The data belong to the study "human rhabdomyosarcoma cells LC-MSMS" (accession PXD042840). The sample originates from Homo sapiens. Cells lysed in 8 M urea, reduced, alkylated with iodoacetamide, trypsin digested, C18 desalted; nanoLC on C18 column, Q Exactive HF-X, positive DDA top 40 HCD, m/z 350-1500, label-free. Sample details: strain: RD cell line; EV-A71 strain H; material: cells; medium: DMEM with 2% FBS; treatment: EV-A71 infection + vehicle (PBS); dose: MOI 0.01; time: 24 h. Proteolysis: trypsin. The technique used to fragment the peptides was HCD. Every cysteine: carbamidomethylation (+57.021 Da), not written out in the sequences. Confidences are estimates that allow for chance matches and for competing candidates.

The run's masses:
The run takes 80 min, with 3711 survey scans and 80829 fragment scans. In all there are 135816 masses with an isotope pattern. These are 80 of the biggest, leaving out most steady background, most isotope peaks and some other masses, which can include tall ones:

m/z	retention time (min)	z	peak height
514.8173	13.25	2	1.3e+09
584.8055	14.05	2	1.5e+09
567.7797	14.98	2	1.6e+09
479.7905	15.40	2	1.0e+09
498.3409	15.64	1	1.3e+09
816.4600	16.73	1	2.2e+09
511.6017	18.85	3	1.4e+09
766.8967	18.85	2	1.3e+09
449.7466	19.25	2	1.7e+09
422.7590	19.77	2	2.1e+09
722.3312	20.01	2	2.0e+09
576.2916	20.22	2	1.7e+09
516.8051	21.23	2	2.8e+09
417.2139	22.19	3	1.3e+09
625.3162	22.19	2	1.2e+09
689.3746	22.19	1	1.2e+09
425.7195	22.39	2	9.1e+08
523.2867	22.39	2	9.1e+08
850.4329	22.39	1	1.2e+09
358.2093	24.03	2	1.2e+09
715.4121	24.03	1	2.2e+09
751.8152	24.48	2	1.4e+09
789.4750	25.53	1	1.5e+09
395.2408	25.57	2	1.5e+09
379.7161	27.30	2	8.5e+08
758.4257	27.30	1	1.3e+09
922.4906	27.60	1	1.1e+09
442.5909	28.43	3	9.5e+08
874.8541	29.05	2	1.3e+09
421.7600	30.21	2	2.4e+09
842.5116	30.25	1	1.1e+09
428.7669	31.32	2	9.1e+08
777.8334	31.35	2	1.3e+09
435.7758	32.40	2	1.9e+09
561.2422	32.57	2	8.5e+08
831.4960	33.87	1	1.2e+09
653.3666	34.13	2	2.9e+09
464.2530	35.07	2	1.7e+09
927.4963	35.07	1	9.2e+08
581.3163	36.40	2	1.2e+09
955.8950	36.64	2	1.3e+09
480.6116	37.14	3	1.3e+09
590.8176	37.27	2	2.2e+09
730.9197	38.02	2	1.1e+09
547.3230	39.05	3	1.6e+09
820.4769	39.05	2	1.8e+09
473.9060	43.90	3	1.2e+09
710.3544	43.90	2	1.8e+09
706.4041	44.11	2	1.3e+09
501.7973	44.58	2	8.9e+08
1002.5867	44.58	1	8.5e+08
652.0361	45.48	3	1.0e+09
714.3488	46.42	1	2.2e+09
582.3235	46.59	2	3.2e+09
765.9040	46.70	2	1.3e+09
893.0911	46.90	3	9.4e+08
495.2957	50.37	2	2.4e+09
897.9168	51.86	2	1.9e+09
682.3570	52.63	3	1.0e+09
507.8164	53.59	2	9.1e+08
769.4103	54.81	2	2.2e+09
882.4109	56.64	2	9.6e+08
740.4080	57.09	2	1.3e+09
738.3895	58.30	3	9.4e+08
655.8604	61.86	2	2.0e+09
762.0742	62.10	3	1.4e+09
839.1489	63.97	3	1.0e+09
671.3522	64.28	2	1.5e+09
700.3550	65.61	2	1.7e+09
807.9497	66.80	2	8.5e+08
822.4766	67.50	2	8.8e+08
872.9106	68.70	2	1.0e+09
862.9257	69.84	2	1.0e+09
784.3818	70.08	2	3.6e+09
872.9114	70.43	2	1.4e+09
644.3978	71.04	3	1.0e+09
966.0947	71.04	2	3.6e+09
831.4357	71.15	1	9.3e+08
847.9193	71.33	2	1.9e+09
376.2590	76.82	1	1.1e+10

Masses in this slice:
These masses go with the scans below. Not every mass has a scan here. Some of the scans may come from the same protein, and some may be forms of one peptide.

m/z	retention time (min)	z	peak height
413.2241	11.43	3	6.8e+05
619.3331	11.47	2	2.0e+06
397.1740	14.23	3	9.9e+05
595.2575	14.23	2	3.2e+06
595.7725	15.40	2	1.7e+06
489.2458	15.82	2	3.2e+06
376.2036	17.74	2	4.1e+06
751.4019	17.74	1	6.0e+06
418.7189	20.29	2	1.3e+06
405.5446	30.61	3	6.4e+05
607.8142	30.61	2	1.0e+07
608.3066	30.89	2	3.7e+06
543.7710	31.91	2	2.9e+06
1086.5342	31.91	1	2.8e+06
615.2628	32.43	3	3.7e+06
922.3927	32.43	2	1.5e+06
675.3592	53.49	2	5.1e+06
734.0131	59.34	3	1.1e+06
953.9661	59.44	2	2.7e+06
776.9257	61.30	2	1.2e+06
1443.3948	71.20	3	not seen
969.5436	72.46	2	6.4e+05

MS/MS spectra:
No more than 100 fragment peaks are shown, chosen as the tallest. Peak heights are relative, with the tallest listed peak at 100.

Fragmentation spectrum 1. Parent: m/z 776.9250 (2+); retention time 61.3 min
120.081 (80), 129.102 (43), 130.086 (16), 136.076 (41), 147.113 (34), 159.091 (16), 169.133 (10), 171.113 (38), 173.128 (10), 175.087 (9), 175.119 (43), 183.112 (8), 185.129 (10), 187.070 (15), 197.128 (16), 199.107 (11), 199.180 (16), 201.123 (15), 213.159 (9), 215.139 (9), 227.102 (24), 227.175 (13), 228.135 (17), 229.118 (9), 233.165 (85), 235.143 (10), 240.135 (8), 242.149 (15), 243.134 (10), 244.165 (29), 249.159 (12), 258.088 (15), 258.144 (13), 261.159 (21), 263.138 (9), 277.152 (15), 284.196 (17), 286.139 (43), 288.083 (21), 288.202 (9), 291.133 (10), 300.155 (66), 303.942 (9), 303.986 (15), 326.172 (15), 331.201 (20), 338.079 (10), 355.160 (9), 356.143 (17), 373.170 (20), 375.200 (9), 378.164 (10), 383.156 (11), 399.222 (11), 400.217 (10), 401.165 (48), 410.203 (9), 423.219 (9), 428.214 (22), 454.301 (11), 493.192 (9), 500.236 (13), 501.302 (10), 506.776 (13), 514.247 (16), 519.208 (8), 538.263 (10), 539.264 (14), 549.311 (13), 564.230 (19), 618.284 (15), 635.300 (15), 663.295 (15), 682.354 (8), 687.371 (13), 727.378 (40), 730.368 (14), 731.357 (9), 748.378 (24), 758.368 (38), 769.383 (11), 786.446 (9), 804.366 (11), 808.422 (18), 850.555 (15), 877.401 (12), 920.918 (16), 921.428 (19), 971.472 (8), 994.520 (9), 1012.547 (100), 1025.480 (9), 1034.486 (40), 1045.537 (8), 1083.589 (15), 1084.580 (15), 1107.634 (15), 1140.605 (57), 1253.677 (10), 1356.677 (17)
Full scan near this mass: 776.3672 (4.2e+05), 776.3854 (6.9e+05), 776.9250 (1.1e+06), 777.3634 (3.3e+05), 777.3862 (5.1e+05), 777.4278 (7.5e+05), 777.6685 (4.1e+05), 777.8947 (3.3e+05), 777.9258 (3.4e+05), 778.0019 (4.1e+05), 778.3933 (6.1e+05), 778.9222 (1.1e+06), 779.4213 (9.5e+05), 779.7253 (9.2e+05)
Peptide call: IGELGAPEVWGLSPK
Conf.: almost certain
Next best: none in contention
Fragment assignments:
* 129.10 = y1-H2O
* 130.09 = y1-NH3
* 147.11 = y1
* 159.09 = imm(W)
* 171.11 = b2
* 240.14 = internal GLS-H2O
* 242.15 = internal LGA
* 244.17 = y2
* 258.14 = internal GLS
* 300.16 = b3
* 326.17 = internal PEV
* 331.20 = y3
* 355.16 = internal GAPE
* 501.30 = y5
* 506.78 = y9++
* 682.35 = internal PEVWGL
* 786.45 = y7
* 1012.55 = y9
* 1083.59 = y10
* 1140.61 = y11
* 1253.68 = y12

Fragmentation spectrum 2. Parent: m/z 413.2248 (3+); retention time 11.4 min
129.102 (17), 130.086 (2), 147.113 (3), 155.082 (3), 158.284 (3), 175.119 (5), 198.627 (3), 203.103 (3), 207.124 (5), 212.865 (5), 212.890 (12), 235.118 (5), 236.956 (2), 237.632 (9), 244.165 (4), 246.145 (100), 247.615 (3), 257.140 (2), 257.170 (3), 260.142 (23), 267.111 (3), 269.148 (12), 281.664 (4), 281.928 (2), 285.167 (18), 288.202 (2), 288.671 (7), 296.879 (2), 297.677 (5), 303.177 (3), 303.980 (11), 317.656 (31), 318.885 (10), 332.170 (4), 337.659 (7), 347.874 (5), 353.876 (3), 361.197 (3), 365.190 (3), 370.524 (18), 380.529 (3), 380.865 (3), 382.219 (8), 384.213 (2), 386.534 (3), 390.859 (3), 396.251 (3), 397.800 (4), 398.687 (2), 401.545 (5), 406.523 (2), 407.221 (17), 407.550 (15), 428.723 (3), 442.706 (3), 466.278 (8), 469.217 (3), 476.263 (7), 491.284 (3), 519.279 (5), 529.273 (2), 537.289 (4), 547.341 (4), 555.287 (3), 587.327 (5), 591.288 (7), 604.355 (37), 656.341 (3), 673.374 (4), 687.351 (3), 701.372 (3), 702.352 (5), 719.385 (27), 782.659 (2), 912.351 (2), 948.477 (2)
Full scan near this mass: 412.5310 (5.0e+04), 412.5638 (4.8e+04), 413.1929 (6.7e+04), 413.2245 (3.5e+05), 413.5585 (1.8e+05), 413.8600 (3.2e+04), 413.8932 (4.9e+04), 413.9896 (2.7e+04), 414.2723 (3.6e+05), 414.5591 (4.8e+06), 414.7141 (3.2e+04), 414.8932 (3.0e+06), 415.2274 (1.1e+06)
Peptide call: RQPHN[Deamidated]GFRPK
Conf.: almost certain
Next best: none in contention
Fragment assignments:
* 129.10 = y1-H2O
* 130.09 = y1-NH3
* 147.11 = y1
* 244.17 = y2
* 257.17 = a2
* 260.14 = b4++
* 285.17 = b2
* 317.66 = b5++
* 337.66 = b6-NH3++
* 361.20 = internal GFR
* 365.19 = b3-NH3
* 382.22 = b3
* 407.22 = precursor-H2O+++
* 407.55 = precursor-NH3+++
* 428.72 = y7++
* 491.28 = a4
* 519.28 = b4
* 547.34 = y4
* 587.33 = y5-NH3
* 604.36 = y5
* 702.35 = y6-NH3
* 719.39 = y6

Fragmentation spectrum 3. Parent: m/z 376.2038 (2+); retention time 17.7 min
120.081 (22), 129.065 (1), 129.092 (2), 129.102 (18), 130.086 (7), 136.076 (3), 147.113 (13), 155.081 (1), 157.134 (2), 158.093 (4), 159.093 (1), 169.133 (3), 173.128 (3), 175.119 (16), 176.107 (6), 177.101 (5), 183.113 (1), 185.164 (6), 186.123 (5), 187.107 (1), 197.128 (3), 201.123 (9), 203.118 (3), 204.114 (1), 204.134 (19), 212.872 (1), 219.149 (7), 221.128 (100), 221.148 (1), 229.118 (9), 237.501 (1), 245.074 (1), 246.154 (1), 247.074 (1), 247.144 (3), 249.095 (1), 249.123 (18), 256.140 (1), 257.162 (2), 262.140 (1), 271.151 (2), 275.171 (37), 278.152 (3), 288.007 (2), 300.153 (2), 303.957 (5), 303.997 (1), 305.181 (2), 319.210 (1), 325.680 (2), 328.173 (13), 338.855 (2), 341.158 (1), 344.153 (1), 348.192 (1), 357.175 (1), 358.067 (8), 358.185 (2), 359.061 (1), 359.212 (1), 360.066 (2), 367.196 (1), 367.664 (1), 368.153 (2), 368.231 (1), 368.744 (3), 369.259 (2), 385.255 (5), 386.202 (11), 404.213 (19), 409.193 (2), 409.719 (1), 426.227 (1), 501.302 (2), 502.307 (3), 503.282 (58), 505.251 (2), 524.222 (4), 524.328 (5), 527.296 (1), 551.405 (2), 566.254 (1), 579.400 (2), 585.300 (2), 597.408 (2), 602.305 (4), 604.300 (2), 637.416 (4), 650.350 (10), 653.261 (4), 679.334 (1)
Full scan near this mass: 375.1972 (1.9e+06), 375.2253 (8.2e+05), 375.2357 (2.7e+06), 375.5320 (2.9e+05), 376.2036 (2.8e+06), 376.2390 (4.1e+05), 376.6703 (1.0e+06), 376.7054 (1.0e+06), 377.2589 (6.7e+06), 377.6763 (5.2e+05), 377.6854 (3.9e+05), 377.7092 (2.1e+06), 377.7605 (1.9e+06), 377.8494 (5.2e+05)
Peptide call: TFVEAGK
Conf.: almost certain
Next best: none in contention
Fragment assignments:
* 120.08 = imm(F)
* 129.07 = internal AG
* 129.10 = y1-H2O
* 130.09 = y1-NH3
* 147.11 = y1
* 186.12 = y2-H2O
* 187.11 = y2-NH3
* 201.12 = internal VE-CO
* 204.13 = y2
* 219.15 = internal FV-CO
* 221.13 = a2
* 229.12 = internal VE
* 247.14 = internal FV
* 249.12 = b2
* 257.16 = y3-H2O
* 275.17 = y3
* 300.15 = internal VEA
* 325.68 = y6++
* 348.19 = b3
* 357.18 = internal VEAG
* 367.20 = precursor-H2O++
* 386.20 = y4-H2O
* 404.21 = y4
* 503.28 = y5
* 650.35 = y6

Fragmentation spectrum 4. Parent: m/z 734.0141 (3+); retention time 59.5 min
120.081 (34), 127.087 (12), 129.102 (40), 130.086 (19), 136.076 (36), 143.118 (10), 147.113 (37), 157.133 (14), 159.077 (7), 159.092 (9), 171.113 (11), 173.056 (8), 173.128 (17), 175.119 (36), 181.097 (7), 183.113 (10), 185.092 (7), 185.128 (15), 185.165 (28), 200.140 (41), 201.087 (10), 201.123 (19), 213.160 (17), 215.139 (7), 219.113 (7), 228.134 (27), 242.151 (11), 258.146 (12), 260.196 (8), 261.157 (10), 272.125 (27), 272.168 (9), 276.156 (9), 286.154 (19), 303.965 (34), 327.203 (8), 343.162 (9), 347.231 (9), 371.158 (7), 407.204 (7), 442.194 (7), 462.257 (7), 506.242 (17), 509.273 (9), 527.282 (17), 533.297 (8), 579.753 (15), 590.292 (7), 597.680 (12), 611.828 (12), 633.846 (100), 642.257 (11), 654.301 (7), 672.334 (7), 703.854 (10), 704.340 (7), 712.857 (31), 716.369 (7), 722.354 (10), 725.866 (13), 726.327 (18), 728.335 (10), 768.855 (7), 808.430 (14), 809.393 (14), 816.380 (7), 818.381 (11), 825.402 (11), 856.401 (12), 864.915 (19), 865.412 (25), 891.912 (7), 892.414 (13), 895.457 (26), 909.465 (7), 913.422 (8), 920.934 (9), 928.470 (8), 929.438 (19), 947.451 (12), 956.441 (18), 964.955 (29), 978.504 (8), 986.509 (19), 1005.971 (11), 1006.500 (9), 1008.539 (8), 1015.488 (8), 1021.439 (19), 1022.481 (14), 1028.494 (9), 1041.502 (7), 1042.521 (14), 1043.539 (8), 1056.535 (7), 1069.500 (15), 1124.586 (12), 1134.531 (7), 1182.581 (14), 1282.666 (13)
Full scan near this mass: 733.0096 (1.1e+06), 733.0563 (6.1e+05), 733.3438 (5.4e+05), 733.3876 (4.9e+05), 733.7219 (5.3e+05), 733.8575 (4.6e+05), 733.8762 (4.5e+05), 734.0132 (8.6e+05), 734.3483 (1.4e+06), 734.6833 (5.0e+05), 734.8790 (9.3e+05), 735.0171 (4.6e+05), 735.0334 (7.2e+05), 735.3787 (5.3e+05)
Peptide call: GDVAEGDLIEHFSQFGTVEK with a sodium ion in place of a proton (+21.982 Da) (unlocalised)
Conf.: highly likely
Next best: none in contention
Fragment assignments:
* 120.08 = imm(F)
* 129.10 = y1-H2O
* 130.09 = y1-NH3
* 147.11 = y1
* 173.06 = b2
* 258.15 = y2-H2O
* 272.13 = b3
* 276.16 = y2
* 343.16 = b4
* 533.30 = y5
* 579.75 = b11++
* 590.29 = y10++
* 722.35 = y12++
* 728.34 = precursor-NH3+++
* 808.43 = y7
* 856.40 = y15-NH3++
* 864.92 = y15++
* 865.41 = y15++ 13C
* 895.46 = y8
* 913.42 = b17++
* 920.93 = y16-NH3++
* 929.44 = y16++
* 956.44 = y17-NH3++
* 964.96 = y17++
* 1005.97 = y18-NH3++
* 1021.44 = b10
* 1042.52 = y9

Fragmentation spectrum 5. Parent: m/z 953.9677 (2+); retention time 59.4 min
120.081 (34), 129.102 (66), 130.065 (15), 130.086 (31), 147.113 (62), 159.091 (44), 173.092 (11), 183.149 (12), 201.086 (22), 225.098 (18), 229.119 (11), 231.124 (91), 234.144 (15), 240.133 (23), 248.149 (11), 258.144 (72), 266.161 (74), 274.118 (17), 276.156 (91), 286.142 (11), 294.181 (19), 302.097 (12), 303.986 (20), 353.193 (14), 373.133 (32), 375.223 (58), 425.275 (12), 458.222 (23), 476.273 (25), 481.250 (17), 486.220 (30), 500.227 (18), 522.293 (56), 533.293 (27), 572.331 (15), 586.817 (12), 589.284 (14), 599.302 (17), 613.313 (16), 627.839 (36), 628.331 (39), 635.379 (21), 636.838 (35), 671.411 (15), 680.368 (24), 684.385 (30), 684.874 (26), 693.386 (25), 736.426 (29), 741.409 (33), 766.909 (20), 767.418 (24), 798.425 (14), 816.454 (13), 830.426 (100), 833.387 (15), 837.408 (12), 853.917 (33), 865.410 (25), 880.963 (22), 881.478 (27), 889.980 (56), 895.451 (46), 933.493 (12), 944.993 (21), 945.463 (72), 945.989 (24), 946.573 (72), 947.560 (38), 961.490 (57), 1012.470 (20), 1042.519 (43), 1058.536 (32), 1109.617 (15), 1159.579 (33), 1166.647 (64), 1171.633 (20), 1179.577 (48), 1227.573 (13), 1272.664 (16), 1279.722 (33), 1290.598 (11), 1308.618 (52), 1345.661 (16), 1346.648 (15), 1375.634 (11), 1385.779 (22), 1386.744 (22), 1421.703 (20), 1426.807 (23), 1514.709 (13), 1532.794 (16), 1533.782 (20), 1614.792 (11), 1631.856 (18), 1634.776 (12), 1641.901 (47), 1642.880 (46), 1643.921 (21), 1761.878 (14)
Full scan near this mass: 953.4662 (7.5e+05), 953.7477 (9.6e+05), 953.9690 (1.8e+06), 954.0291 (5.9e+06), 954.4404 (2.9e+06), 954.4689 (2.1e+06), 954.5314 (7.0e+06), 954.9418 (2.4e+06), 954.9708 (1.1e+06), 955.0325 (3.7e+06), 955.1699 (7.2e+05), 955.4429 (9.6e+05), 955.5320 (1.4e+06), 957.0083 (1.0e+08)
Relative to scan 4, the neutral mass is about 293.10 Da lighter. Shared peaks include that scan's y1, y2, y5, y8 and y9.
Peptide call: AEGDLIEHFSQFGTVEK
Conf.: almost certain
Next best: none in contention
Fragment assignments:
* 120.08 = imm(F)
* 129.10 = y1-H2O
* 130.09 = y1-NH3
* 147.11 = y1
* 173.09 = a2
* 201.09 = b2
* 258.14 = y2-H2O
* 276.16 = y2
* 286.14 = internal GDL
* 302.10 = internal EGD
* 373.13 = b4
* 375.22 = y3
* 458.22 = a5
* 476.27 = y4
* 486.22 = b5
* 500.23 = internal HFSQ
* 533.29 = y5
* 599.30 = b6
* 680.37 = y6
* 837.41 = a8
* 853.92 = y15++
* 865.41 = b8
* 895.45 = y8
* 1012.47 = b9
* 1042.52 = y9
* 1179.58 = y10
* 1227.57 = b11
* 1290.60 = y11-H2O
* 1308.62 = y11
* 1421.70 = y12

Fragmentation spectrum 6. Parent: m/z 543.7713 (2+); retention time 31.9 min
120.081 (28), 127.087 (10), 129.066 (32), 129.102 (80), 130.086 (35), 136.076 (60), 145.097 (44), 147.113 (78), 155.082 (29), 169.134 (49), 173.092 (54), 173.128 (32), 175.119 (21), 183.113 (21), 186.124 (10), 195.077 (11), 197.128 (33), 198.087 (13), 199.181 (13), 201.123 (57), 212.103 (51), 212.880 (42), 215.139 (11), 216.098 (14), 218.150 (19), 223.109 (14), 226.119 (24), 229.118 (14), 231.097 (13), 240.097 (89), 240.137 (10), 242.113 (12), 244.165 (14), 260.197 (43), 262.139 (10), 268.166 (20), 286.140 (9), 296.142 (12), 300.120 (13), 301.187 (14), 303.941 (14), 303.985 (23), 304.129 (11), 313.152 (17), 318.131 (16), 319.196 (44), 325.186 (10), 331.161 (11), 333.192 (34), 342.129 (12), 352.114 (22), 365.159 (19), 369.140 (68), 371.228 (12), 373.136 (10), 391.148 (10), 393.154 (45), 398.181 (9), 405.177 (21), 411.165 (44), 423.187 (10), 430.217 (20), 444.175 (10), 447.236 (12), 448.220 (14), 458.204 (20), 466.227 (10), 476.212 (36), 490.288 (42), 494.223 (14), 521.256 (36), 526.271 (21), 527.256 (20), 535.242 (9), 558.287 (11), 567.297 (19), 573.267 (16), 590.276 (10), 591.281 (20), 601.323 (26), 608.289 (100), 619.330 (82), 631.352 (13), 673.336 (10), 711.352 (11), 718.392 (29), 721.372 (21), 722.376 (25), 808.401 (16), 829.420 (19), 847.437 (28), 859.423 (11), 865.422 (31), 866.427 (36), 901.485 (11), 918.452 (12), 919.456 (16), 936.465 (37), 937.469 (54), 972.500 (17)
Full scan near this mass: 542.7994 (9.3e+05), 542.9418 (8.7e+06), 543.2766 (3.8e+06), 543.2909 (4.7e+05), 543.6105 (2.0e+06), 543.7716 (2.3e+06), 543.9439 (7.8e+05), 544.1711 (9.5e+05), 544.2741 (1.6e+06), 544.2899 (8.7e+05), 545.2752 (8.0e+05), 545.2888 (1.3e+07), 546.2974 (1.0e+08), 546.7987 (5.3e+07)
Peptide call: [Gln->pyro-Glu]-QQEVETELK
Conf.: almost certain
Next best: none in contention
Fragment assignments:
* 129.10 = y1-H2O
* 130.09 = y1-NH3
* 147.11 = y1
* 212.10 = a2
* 240.10 = b2
* 260.20 = y2
* 352.11 = b3-NH3
* 369.14 = b3
* 371.23 = y3-H2O
* 490.29 = y4
* 601.32 = y5-H2O
* 619.33 = y5
* 718.39 = y6
* 847.44 = y7

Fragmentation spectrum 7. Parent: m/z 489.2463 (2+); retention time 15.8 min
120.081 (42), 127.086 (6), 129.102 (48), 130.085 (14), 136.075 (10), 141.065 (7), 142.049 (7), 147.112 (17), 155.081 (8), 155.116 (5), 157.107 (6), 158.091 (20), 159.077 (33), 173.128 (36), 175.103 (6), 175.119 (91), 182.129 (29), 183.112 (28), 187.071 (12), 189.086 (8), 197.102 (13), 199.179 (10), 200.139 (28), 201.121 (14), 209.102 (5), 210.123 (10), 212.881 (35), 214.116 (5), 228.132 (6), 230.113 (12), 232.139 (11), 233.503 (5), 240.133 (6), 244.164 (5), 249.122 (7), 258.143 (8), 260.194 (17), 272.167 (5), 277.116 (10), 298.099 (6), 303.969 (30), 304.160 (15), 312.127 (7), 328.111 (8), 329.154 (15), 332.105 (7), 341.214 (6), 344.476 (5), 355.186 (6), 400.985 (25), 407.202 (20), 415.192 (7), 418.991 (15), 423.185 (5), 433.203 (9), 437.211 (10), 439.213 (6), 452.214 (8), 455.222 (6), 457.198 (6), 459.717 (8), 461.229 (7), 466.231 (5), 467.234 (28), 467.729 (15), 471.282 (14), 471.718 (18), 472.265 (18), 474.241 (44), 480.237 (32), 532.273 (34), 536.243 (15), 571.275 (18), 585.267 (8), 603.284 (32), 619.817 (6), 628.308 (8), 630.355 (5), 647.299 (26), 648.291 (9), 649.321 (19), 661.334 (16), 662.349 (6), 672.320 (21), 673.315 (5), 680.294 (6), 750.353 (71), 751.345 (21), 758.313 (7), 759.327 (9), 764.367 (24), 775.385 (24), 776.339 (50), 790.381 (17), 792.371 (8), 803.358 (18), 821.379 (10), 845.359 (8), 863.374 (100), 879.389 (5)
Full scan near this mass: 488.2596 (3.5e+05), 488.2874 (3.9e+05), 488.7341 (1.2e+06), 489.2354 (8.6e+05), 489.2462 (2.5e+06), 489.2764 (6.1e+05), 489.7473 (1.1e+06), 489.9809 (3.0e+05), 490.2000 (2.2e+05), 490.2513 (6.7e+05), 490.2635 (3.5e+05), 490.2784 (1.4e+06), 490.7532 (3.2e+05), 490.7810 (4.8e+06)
Peptide call: GRDLETMR
Conf.: almost certain
Next best: none in contention
Fragment assignments:
* 157.11 = y1-H2O
* 158.09 = y1-NH3
* 175.12 = y1
* 197.10 = b2-NH3
* 312.13 = b3-NH3
* 329.15 = b3
* 407.20 = y3
* 452.21 = y7-NH3++
* 480.24 = precursor-H2O++
* 536.24 = y4
* 571.28 = b5
* 649.32 = y5
* 672.32 = b6
* 764.37 = y6
* 803.36 = b7

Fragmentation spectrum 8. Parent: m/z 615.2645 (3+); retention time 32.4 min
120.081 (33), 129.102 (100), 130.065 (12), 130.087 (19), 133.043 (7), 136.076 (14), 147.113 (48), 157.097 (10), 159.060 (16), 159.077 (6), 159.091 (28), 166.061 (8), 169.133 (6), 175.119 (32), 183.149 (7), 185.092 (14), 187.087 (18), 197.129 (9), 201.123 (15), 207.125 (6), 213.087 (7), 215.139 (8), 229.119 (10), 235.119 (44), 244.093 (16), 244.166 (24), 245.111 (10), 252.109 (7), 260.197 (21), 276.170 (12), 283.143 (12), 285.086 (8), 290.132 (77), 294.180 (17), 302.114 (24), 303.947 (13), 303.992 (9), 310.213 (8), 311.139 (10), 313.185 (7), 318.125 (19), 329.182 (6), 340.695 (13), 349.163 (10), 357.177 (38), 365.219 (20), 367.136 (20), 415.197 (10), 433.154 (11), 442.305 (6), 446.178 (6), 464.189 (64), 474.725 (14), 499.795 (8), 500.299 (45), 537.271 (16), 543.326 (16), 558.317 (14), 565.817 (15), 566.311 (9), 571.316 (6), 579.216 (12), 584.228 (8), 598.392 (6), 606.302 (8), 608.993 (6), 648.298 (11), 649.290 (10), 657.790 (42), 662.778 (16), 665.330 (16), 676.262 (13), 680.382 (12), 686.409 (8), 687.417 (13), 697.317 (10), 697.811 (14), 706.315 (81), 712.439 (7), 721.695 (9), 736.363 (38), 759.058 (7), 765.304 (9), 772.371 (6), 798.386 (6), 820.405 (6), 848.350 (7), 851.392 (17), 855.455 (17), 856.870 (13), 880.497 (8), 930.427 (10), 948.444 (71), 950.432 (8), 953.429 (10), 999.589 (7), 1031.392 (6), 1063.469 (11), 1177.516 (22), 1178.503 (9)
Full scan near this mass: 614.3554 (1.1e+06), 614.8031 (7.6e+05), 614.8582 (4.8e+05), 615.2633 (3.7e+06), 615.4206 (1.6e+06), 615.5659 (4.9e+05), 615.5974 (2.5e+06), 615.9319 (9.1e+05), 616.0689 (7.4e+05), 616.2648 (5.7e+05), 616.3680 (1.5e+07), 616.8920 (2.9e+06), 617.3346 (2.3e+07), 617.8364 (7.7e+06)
Peptide call: MWDPHNDPN[Deamidated]AQGDAFK
Conf.: almost certain
Next best: none in contention
Fragment assignments:
* 120.08 = imm(F)
* 129.10 = y1-H2O
* 130.09 = y1-NH3
* 147.11 = y1
* 159.09 = imm(W)
* 244.09 = internal GDA
* 276.17 = y2-H2O
* 290.13 = a2
* 294.18 = y2
* 318.13 = b2
* 349.16 = internal PHN
* 365.22 = y3
* 367.14 = internal HND
* 433.15 = b3
* 464.19 = internal DPHN
* 474.73 = y9++
* 537.27 = y5
* 584.23 = internal PN[Deamidated]AQGD
* 648.30 = y6-NH3
* 657.79 = y12++
* 665.33 = y6
* 697.32 = y13-H2O++
* 697.81 = y13-NH3++
* 706.32 = y13++
* 736.36 = y7
* 848.35 = y15-NH3++
* 851.39 = y8
* 856.87 = y15++
* 930.43 = y9-H2O
* 948.44 = y9
* 1063.47 = y10
* 1177.52 = y11

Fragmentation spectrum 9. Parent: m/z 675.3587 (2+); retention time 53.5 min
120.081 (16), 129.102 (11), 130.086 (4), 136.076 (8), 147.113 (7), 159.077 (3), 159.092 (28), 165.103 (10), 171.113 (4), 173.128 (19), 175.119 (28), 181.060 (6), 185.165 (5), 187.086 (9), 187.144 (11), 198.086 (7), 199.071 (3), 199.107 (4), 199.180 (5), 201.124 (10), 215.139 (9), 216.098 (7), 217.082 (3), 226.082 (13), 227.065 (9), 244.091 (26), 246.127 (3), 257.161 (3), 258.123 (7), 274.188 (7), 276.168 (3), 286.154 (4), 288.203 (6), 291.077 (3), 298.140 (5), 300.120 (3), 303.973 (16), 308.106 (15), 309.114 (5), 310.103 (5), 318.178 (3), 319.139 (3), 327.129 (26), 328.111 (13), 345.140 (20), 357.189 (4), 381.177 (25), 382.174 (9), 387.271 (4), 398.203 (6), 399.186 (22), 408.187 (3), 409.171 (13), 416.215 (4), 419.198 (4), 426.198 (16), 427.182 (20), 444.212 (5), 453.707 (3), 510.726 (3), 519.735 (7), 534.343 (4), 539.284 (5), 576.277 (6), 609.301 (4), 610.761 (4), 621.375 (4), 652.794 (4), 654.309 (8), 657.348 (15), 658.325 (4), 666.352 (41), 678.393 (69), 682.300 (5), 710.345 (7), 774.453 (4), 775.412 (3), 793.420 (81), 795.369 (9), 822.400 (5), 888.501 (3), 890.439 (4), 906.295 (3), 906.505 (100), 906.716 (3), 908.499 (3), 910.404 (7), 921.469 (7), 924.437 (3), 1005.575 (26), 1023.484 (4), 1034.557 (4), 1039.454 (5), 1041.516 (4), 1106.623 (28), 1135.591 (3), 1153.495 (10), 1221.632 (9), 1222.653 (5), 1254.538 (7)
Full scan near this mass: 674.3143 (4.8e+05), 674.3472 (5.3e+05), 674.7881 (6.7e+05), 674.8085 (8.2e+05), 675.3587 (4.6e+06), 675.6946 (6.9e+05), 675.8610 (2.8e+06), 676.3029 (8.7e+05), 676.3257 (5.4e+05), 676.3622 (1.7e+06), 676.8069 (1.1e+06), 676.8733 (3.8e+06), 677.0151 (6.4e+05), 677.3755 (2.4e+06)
Peptide call: QDTVIDGSFIVR
Conf.: almost certain
Next best: none in contention
Fragment assignments:
* 120.08 = imm(F)
* 173.13 = internal TV-CO
* 175.12 = y1
* 199.07 = internal DT-H2O
* 201.12 = internal TV
* 216.10 = a2
* 217.08 = internal DT
* 226.08 = b2-H2O
* 227.07 = b2-NH3
* 244.09 = b2
* 257.16 = y2-NH3
* 274.19 = y2
* 327.13 = b3-H2O
* 328.11 = b3-NH3
* 345.14 = b3
* 387.27 = y3
* 416.22 = a4
* 426.20 = b4-H2O
* 427.18 = b4-NH3
* 444.21 = b4
* 534.34 = y4
* 539.28 = b5-H2O
* 621.38 = y5
* 654.31 = b6-H2O
* 666.35 = precursor-H2O++
* 678.39 = y6
* 775.41 = y7-H2O
* 793.42 = y7
* 888.50 = y8-H2O
* 906.51 = y8
* 1005.58 = y9
* 1106.62 = y10
* 1221.63 = y11

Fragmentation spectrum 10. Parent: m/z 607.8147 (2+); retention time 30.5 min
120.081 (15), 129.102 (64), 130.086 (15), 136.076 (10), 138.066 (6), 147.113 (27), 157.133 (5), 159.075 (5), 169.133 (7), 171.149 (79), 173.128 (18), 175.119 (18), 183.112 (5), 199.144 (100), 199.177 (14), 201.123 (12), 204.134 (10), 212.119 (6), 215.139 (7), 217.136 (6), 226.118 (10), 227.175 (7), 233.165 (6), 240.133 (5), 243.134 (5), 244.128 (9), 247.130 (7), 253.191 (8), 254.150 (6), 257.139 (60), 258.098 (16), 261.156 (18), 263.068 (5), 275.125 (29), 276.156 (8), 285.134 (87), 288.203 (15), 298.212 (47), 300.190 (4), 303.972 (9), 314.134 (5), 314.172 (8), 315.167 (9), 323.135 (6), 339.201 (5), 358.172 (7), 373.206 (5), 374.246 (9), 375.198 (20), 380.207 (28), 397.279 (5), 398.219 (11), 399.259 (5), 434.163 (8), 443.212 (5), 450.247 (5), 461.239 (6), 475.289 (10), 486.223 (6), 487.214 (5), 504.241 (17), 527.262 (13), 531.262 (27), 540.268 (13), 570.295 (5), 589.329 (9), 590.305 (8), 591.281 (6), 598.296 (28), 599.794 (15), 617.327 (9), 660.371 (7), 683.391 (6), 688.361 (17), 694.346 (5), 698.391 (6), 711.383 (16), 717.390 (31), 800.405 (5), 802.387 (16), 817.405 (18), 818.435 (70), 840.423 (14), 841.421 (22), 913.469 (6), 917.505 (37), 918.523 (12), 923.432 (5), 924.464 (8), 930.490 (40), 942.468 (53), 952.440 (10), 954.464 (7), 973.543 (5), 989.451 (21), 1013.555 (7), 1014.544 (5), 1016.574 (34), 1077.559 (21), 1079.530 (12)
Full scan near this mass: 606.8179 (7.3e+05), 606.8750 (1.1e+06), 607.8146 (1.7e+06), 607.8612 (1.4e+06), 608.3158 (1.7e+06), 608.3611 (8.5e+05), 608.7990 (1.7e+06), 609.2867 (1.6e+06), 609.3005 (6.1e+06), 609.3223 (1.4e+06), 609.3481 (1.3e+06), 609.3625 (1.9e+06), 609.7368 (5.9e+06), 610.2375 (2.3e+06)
Peptide call: HFLEAIENNK
Conf.: almost certain
Next best: none in contention
Fragment assignments:
* 120.08 = imm(F)
* 129.10 = y1-H2O
* 130.09 = y1-NH3
* 147.11 = y1
* 244.13 = y2-NH3
* 257.14 = a2
* 261.16 = y2
* 285.13 = b2
* 314.17 = internal LEA
* 358.17 = y3-NH3
* 375.20 = y3
* 380.21 = b3-H2O
* 398.22 = b3
* 443.21 = internal EAIE
* 461.24 = internal FLEA
* 487.21 = y4-NH3
* 504.24 = y4
* 527.26 = b4
* 598.30 = b5
* 617.33 = y5
* 683.39 = a6
* 688.36 = y6
* 711.38 = b6
* 817.41 = y7
* 840.42 = b7
* 913.47 = y8-NH3
* 930.49 = y8
* 954.46 = b8
* 1077.56 = y9
Another precursor seems to contribute: VVVVTGANTGIGK [z=2] - b2 199.14, y2 204.13, b3 298.21, b4 397.28, y5 475.29, y6 589.33, y7 660.37, y8 717.39, y9 818.44, y10 917.51, y11 1016.57

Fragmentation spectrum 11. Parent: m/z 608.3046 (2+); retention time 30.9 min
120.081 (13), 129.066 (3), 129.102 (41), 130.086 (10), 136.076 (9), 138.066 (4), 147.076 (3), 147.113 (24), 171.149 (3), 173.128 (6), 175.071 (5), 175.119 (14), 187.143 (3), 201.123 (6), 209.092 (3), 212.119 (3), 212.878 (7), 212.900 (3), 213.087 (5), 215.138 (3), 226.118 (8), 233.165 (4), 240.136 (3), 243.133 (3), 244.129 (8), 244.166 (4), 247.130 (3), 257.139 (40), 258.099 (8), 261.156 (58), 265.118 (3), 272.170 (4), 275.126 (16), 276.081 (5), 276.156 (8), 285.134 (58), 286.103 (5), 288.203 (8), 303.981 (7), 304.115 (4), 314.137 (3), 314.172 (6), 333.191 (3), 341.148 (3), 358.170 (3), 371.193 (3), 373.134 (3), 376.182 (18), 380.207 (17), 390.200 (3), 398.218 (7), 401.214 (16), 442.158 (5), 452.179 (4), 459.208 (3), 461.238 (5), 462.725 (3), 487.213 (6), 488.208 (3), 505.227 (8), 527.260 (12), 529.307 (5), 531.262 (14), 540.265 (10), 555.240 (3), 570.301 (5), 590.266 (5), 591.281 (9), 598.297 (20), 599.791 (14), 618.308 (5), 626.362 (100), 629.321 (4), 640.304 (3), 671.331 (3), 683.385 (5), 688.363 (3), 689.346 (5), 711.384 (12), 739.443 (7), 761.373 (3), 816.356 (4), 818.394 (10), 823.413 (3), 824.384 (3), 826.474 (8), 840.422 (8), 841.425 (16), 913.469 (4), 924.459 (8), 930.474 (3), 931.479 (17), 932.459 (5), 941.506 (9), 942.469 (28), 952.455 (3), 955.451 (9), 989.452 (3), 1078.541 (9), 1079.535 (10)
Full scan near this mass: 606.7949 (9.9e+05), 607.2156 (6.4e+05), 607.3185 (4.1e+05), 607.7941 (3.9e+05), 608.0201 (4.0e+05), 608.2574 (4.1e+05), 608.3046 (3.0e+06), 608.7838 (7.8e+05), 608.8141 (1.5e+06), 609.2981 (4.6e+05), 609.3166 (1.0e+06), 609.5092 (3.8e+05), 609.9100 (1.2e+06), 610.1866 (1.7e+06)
Compared with scan 10, this peptide measures about 0.98 Da heavier. Shared peaks include scan 10's b2, b3, b4, b5, b6, b7, y1 and y2. Moved by the same mass: scan 10's b8 to 955.45, y3 to 376.18, y4 to 505.23, y5 to 618.31, y6 to 689.35.
Peptide call: HFLEAIEN[Deamidated]NK
Conf.: almost certain
Next best: none in contention
Fragment assignments:
* 120.08 = imm(F)
* 129.10 = y1-H2O
* 130.09 = y1-NH3
* 147.11 = y1
* 215.14 = internal LE-CO
* 243.13 = internal LE
* 244.13 = y2-NH3
* 257.14 = a2
* 261.16 = y2
* 285.13 = b2
* 314.17 = internal LEA
* 358.17 = y3-H2O
* 376.18 = y3
* 380.21 = b3-H2O
* 390.20 = internal FLE
* 398.22 = b3
* 461.24 = internal FLEA
* 487.21 = y4-H2O
* 505.23 = y4
* 527.26 = b4
* 531.26 = y9-NH3++
* 570.30 = a5
* 598.30 = b5
* 599.79 = precursor-NH3++
* 618.31 = y5
* 671.33 = y6-H2O
* 683.39 = a6
* 689.35 = y6
* 711.38 = b6
* 818.39 = y7
* 840.42 = b7
* 913.47 = y8-H2O
* 931.48 = y8
* 955.45 = b8
* 1078.54 = y9
* 1079.54 = y9 13C

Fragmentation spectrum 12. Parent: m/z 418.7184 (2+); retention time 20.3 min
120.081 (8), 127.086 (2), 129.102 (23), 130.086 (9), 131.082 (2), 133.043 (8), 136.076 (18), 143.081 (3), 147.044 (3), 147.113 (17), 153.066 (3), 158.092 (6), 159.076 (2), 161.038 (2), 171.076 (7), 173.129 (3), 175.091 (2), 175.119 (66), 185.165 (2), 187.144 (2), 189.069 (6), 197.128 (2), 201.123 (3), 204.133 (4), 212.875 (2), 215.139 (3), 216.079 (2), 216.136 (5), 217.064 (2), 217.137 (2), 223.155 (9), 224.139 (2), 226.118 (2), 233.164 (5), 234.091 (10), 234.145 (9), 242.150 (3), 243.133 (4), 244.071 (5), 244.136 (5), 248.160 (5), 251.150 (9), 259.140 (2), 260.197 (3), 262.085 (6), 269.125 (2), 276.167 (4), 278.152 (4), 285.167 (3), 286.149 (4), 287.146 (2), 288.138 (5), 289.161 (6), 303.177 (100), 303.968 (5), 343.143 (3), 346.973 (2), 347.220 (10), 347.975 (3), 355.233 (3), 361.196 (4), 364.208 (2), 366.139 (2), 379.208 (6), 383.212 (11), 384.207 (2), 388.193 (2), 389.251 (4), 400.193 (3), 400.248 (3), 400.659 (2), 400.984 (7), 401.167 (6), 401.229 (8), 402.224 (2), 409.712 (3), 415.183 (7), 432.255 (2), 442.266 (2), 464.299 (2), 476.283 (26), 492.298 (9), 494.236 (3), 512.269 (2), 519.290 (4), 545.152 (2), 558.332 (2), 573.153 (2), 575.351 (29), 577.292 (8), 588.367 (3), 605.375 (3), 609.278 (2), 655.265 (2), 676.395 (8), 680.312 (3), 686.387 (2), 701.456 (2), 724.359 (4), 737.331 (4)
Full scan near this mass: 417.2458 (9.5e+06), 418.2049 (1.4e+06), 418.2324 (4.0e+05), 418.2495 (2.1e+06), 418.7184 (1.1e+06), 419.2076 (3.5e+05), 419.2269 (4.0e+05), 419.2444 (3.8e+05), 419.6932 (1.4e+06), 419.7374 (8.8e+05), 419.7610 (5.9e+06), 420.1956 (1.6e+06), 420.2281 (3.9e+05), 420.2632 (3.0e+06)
Peptide call: CTVSLTR
Conf.: almost certain
Next best: none in contention
Fragment assignments:
* 133.04 = a1
* 158.09 = y1-NH3
* 175.12 = y1
* 234.09 = a2
* 259.14 = y2-NH3
* 262.09 = b2
* 276.17 = y2
* 343.14 = b3-H2O
* 389.25 = y3
* 409.71 = precursor-H2O++
* 476.28 = y4
* 575.35 = y5
* 676.40 = y6

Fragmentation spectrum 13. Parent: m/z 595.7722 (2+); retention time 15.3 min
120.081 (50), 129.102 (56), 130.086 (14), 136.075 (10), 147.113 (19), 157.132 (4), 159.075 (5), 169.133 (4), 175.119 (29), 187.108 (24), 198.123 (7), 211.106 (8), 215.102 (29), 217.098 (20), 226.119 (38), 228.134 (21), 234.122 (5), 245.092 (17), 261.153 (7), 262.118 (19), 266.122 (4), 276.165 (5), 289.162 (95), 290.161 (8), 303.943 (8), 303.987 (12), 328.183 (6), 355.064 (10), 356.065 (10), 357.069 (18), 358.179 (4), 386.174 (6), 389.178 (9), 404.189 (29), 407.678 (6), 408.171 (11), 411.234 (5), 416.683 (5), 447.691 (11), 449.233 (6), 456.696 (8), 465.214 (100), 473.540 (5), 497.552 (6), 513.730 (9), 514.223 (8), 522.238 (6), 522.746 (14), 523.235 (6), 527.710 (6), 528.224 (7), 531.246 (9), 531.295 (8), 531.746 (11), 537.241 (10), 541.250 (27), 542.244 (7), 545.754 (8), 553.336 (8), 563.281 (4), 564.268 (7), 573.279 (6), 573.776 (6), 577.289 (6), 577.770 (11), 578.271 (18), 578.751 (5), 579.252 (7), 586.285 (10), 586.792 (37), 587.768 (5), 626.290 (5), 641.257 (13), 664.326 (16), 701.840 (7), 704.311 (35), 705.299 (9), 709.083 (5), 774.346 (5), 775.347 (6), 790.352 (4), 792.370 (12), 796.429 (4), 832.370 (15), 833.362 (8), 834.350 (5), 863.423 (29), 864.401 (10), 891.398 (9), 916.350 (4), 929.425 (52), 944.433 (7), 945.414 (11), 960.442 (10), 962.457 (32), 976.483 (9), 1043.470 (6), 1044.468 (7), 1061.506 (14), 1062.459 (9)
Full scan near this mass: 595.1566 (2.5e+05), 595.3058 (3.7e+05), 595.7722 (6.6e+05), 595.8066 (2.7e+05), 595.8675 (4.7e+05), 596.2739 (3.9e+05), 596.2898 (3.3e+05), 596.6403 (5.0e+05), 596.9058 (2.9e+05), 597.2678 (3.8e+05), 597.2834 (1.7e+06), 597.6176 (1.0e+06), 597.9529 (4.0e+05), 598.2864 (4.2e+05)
Peptide call: FNPQYHN[Deamidated]NR
Conf.: almost certain
Next best: none in contention
Fragment assignments:
* 120.08 = imm(F)
* 136.08 = imm(Y)
* 175.12 = y1
* 234.12 = a2
* 245.09 = b2-NH3
* 262.12 = b2
* 289.16 = y2
* 404.19 = y3
* 408.17 = y6-NH3++
* 465.21 = y7++
* 522.24 = y8++
* 523.24 = y4-H2O
* 541.25 = y4
* 704.31 = y5
* 832.37 = y6
* 929.43 = y7
* 1043.47 = y8
* 1044.47 = y8 13C

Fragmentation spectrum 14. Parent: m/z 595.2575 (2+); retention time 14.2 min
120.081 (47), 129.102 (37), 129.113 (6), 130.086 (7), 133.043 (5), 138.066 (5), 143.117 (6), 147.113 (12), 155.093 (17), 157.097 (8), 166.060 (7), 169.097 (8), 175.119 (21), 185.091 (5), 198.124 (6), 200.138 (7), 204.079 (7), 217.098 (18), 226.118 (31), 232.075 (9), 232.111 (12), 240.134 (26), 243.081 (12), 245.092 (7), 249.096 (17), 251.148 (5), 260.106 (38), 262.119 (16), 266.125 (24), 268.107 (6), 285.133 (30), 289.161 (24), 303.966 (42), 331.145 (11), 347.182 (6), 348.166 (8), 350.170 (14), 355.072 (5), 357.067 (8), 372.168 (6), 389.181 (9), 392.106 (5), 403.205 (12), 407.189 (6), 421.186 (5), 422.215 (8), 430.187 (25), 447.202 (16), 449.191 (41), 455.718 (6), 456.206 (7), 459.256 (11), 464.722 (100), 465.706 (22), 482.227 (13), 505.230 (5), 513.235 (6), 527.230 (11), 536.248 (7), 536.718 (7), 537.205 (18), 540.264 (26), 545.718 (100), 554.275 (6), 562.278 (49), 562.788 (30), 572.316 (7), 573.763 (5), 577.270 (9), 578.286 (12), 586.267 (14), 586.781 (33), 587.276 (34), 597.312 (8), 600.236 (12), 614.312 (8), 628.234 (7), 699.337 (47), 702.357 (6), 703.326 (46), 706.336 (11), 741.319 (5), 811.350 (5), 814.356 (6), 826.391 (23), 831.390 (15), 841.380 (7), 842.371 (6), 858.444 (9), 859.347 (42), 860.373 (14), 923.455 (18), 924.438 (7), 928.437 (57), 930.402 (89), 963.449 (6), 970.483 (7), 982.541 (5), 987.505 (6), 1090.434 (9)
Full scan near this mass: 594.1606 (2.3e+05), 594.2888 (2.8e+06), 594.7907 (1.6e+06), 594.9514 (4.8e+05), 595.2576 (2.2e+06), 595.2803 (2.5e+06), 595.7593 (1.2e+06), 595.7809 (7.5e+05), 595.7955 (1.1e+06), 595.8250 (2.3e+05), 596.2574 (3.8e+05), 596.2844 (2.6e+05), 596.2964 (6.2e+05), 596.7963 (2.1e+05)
Peptide call: VCACHLCGGR
Conf.: almost certain
Next best: none in contention
Fragment assignments:
* 129.11 = imm(R)
* 133.04 = imm(C(cam))
* 175.12 = y1
* 232.11 = a2
* 260.11 = b2
* 289.16 = y3
* 331.15 = b3
* 350.17 = y6++
* 392.11 = internal CAC
* 430.19 = y7++
* 449.19 = y4
* 465.71 = y8++
* 537.21 = y9-NH3++
* 545.72 = y9++
* 562.28 = y5
* 600.24 = a5
* 628.23 = b5
* 699.34 = y6
* 741.32 = b6
* 930.40 = y8
* 1090.43 = y9

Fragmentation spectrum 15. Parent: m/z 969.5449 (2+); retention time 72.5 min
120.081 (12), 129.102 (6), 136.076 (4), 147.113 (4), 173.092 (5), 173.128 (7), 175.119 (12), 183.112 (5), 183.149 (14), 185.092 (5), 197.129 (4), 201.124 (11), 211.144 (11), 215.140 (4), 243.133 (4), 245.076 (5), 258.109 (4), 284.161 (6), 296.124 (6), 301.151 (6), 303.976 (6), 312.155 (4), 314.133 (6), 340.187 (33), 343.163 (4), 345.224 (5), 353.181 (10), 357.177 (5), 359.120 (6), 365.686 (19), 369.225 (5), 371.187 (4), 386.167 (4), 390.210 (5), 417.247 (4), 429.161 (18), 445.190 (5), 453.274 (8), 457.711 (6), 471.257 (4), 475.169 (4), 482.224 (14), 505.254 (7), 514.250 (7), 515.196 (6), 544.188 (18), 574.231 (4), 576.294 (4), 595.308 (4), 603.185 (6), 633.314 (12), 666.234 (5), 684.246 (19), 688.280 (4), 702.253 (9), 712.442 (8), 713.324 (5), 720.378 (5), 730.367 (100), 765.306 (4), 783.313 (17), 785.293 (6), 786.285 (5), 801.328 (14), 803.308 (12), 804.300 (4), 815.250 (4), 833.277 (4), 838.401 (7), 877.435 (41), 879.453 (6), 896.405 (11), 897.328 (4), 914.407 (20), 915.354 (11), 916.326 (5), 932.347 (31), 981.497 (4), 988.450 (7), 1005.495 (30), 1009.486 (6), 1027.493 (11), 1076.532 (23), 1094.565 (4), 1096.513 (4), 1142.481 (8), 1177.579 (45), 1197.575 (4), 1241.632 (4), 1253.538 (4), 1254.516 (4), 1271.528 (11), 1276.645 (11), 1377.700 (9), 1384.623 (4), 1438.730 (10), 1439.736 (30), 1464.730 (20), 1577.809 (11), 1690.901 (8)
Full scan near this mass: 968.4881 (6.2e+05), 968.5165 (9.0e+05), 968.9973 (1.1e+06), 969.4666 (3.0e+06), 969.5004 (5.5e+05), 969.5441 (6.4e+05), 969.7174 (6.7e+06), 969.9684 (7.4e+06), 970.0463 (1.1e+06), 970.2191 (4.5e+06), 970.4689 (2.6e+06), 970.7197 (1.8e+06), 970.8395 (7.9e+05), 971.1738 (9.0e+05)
Peptide call: ELQELNE[Dehydrated]LFKPVVAAQK
Conf.: less likely
Next best: ELQE[Dehydrated]LNELFKPVVAAQK (less likely)
Fragment assignments (best match):
* 120.08 = imm(F)
* 129.10 = y1-H2O
* 147.11 = y1
* 215.14 = a2
* 243.13 = b2
* 353.18 = b3-H2O
* 371.19 = b3
* 417.25 = y4
* 482.22 = b4-H2O
* 595.31 = b5-H2O
* 712.44 = y7
* 838.40 = b7

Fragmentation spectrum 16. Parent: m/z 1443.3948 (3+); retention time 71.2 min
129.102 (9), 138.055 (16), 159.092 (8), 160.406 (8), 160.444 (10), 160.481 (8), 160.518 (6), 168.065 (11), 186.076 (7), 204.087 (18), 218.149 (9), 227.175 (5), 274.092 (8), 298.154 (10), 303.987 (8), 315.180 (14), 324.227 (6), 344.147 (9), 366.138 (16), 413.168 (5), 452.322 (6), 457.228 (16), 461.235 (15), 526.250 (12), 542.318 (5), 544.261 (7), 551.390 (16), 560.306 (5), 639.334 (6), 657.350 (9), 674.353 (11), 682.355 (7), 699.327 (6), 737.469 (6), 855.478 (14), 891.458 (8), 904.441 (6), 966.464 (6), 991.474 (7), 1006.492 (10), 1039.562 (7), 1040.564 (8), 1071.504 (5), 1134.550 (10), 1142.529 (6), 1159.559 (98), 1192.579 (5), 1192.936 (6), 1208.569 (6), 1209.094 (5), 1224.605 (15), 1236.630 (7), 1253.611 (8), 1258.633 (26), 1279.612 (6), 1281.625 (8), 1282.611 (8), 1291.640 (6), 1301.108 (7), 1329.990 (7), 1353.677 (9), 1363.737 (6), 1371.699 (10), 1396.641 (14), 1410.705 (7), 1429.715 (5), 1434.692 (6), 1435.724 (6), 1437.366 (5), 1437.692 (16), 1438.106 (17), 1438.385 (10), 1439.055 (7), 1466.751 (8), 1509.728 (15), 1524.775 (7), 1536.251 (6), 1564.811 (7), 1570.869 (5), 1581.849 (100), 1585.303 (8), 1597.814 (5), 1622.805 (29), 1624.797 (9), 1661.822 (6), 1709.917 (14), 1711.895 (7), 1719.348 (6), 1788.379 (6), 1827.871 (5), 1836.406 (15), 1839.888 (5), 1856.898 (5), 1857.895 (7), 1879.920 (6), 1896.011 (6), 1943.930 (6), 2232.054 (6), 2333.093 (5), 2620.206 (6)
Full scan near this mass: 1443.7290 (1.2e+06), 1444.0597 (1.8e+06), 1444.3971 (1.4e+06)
Peptide call: ILDDLSPHDQFDLISFSSEATTWKPLLVPASTENVNEAK
Conf.: almost certain
Next best: none in contention
Fragment assignments:
* 129.10 = y1-H2O
* 159.09 = imm(W)
* 218.15 = y2
* 227.18 = b2
* 315.18 = internal WK
* 324.23 = internal PLL
* 344.15 = internal LDD
* 452.32 = internal KPLL
* 457.23 = b4
* 461.24 = y4
* 560.31 = y5
* 639.33 = b6-H2O
* 657.35 = b6
* 674.35 = y6
* 855.48 = y16++
* 891.46 = b8
* 904.44 = y8
* 991.47 = y9
* 1006.49 = b9
* 1040.56 = y19-H2O++
* 1071.50 = b19-H2O++
* 1134.55 = b10
* 1142.53 = y11-NH3
* 1159.56 = y11
* 1208.57 = b22-NH3++
* 1236.63 = y23++
* 1253.61 = a11
* 1258.63 = y12
* 1281.63 = b11
* 1301.11 = b23-H2O++
* 1353.68 = y25++
* 1371.70 = y13
* 1396.64 = b12
* 1437.37 = precursor-H2O+++
* 1437.69 = precursor-NH3+++
* 1466.75 = y27++
* 1509.73 = b13
* 1564.81 = y15-NH3
* 1581.85 = y15
* 1585.30 = b28++
* 1597.81 = y29++
* 1622.81 = b14
* 1624.80 = b29-H2O++
* 1661.82 = y30++
* 1709.92 = y16
* 1719.35 = y31++
* 1827.87 = y33-NH3++
* 1836.41 = y33++
* 1839.89 = b16-NH3
* 1856.90 = b16
* 1857.90 = b16 13C
* 1879.92 = y34++
* 1896.01 = y17
* 1943.93 = b17

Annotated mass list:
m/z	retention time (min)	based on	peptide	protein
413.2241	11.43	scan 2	RQPHN[Deamidated]GFRPK	SPATS2L
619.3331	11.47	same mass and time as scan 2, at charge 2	RQPHN[Deamidated]GFRPK	SPATS2L
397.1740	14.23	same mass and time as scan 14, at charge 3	VCACHLCGGR	UHRF1
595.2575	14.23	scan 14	VCACHLCGGR	UHRF1
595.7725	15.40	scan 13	FNPQYHN[Deamidated]NR	SPATS2L
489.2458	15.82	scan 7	GRDLETMR	KPNA4
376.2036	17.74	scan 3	TFVEAGK	BCCIP
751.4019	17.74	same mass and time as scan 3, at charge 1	TFVEAGK	BCCIP
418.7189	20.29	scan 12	CTVSLTR	SPATS2L
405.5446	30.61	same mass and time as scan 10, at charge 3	HFLEAIENNK	ZC3H15
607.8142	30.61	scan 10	HFLEAIENNK	ZC3H15
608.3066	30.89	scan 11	HFLEAIEN[Deamidated]NK	ZC3H15
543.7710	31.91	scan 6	[Gln->pyro-Glu]-QQEVETELK	SNRNP70
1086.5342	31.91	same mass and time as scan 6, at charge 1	[Gln->pyro-Glu]-QQEVETELK	SNRNP70
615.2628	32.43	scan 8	MWDPHNDPN[Deamidated]AQGDAFK	SNRNP70
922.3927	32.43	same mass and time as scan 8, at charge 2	MWDPHNDPN[Deamidated]AQGDAFK	SNRNP70
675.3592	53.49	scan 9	QDTVIDGSFIVR	ITIH4 of Bos taurus, a contaminant
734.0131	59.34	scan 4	GDVAEGDLIEHFSQFGTVEK, carrying a sodium ion in place of a proton (+21.982 Da) at an undetermined site	HNRNPA0
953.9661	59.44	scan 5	AEGDLIEHFSQFGTVEK	HNRNPA0
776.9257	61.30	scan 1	IGELGAPEVWGLSPK	NKAP
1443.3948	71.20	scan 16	ILDDLSPHDQFDLISFSSEATTWKPLLVPASTENVNEAK	ITIH4 of Bos taurus, a contaminant
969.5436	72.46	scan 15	ELQELNE[Dehydrated]LFKPVVAAQK (only a guess)	ZC3H15, if the peptide is right

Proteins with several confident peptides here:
- Scans 2, 12 and 13: 3 peptides of SPATS2-like protein (SPATS2L, Q9NUQ6). These scans cover residues 231-237, 437-445 and 473-482 of its 558 residues.
- Scans 4 and 5: 2 peptides of Heterogeneous nuclear ribonucleoprotein A0 (HNRNPA0, Q13151). These scans cover residues 107-126 of its 305 residues.
- Scans 6 and 8: 2 peptides of U1 small nuclear ribonucleoprotein 70 kDa (SNRNP70, P08621). These scans cover residues 79-103 of its 437 residues.
- Scans 9 and 16: 2 peptides of Inter-alpha-trypsin inhibitor heavy chain H4 (ITIH4, Q3T052, Bos taurus), a common contaminant. These scans cover residues 230-241 and 301-339 of its 916 residues.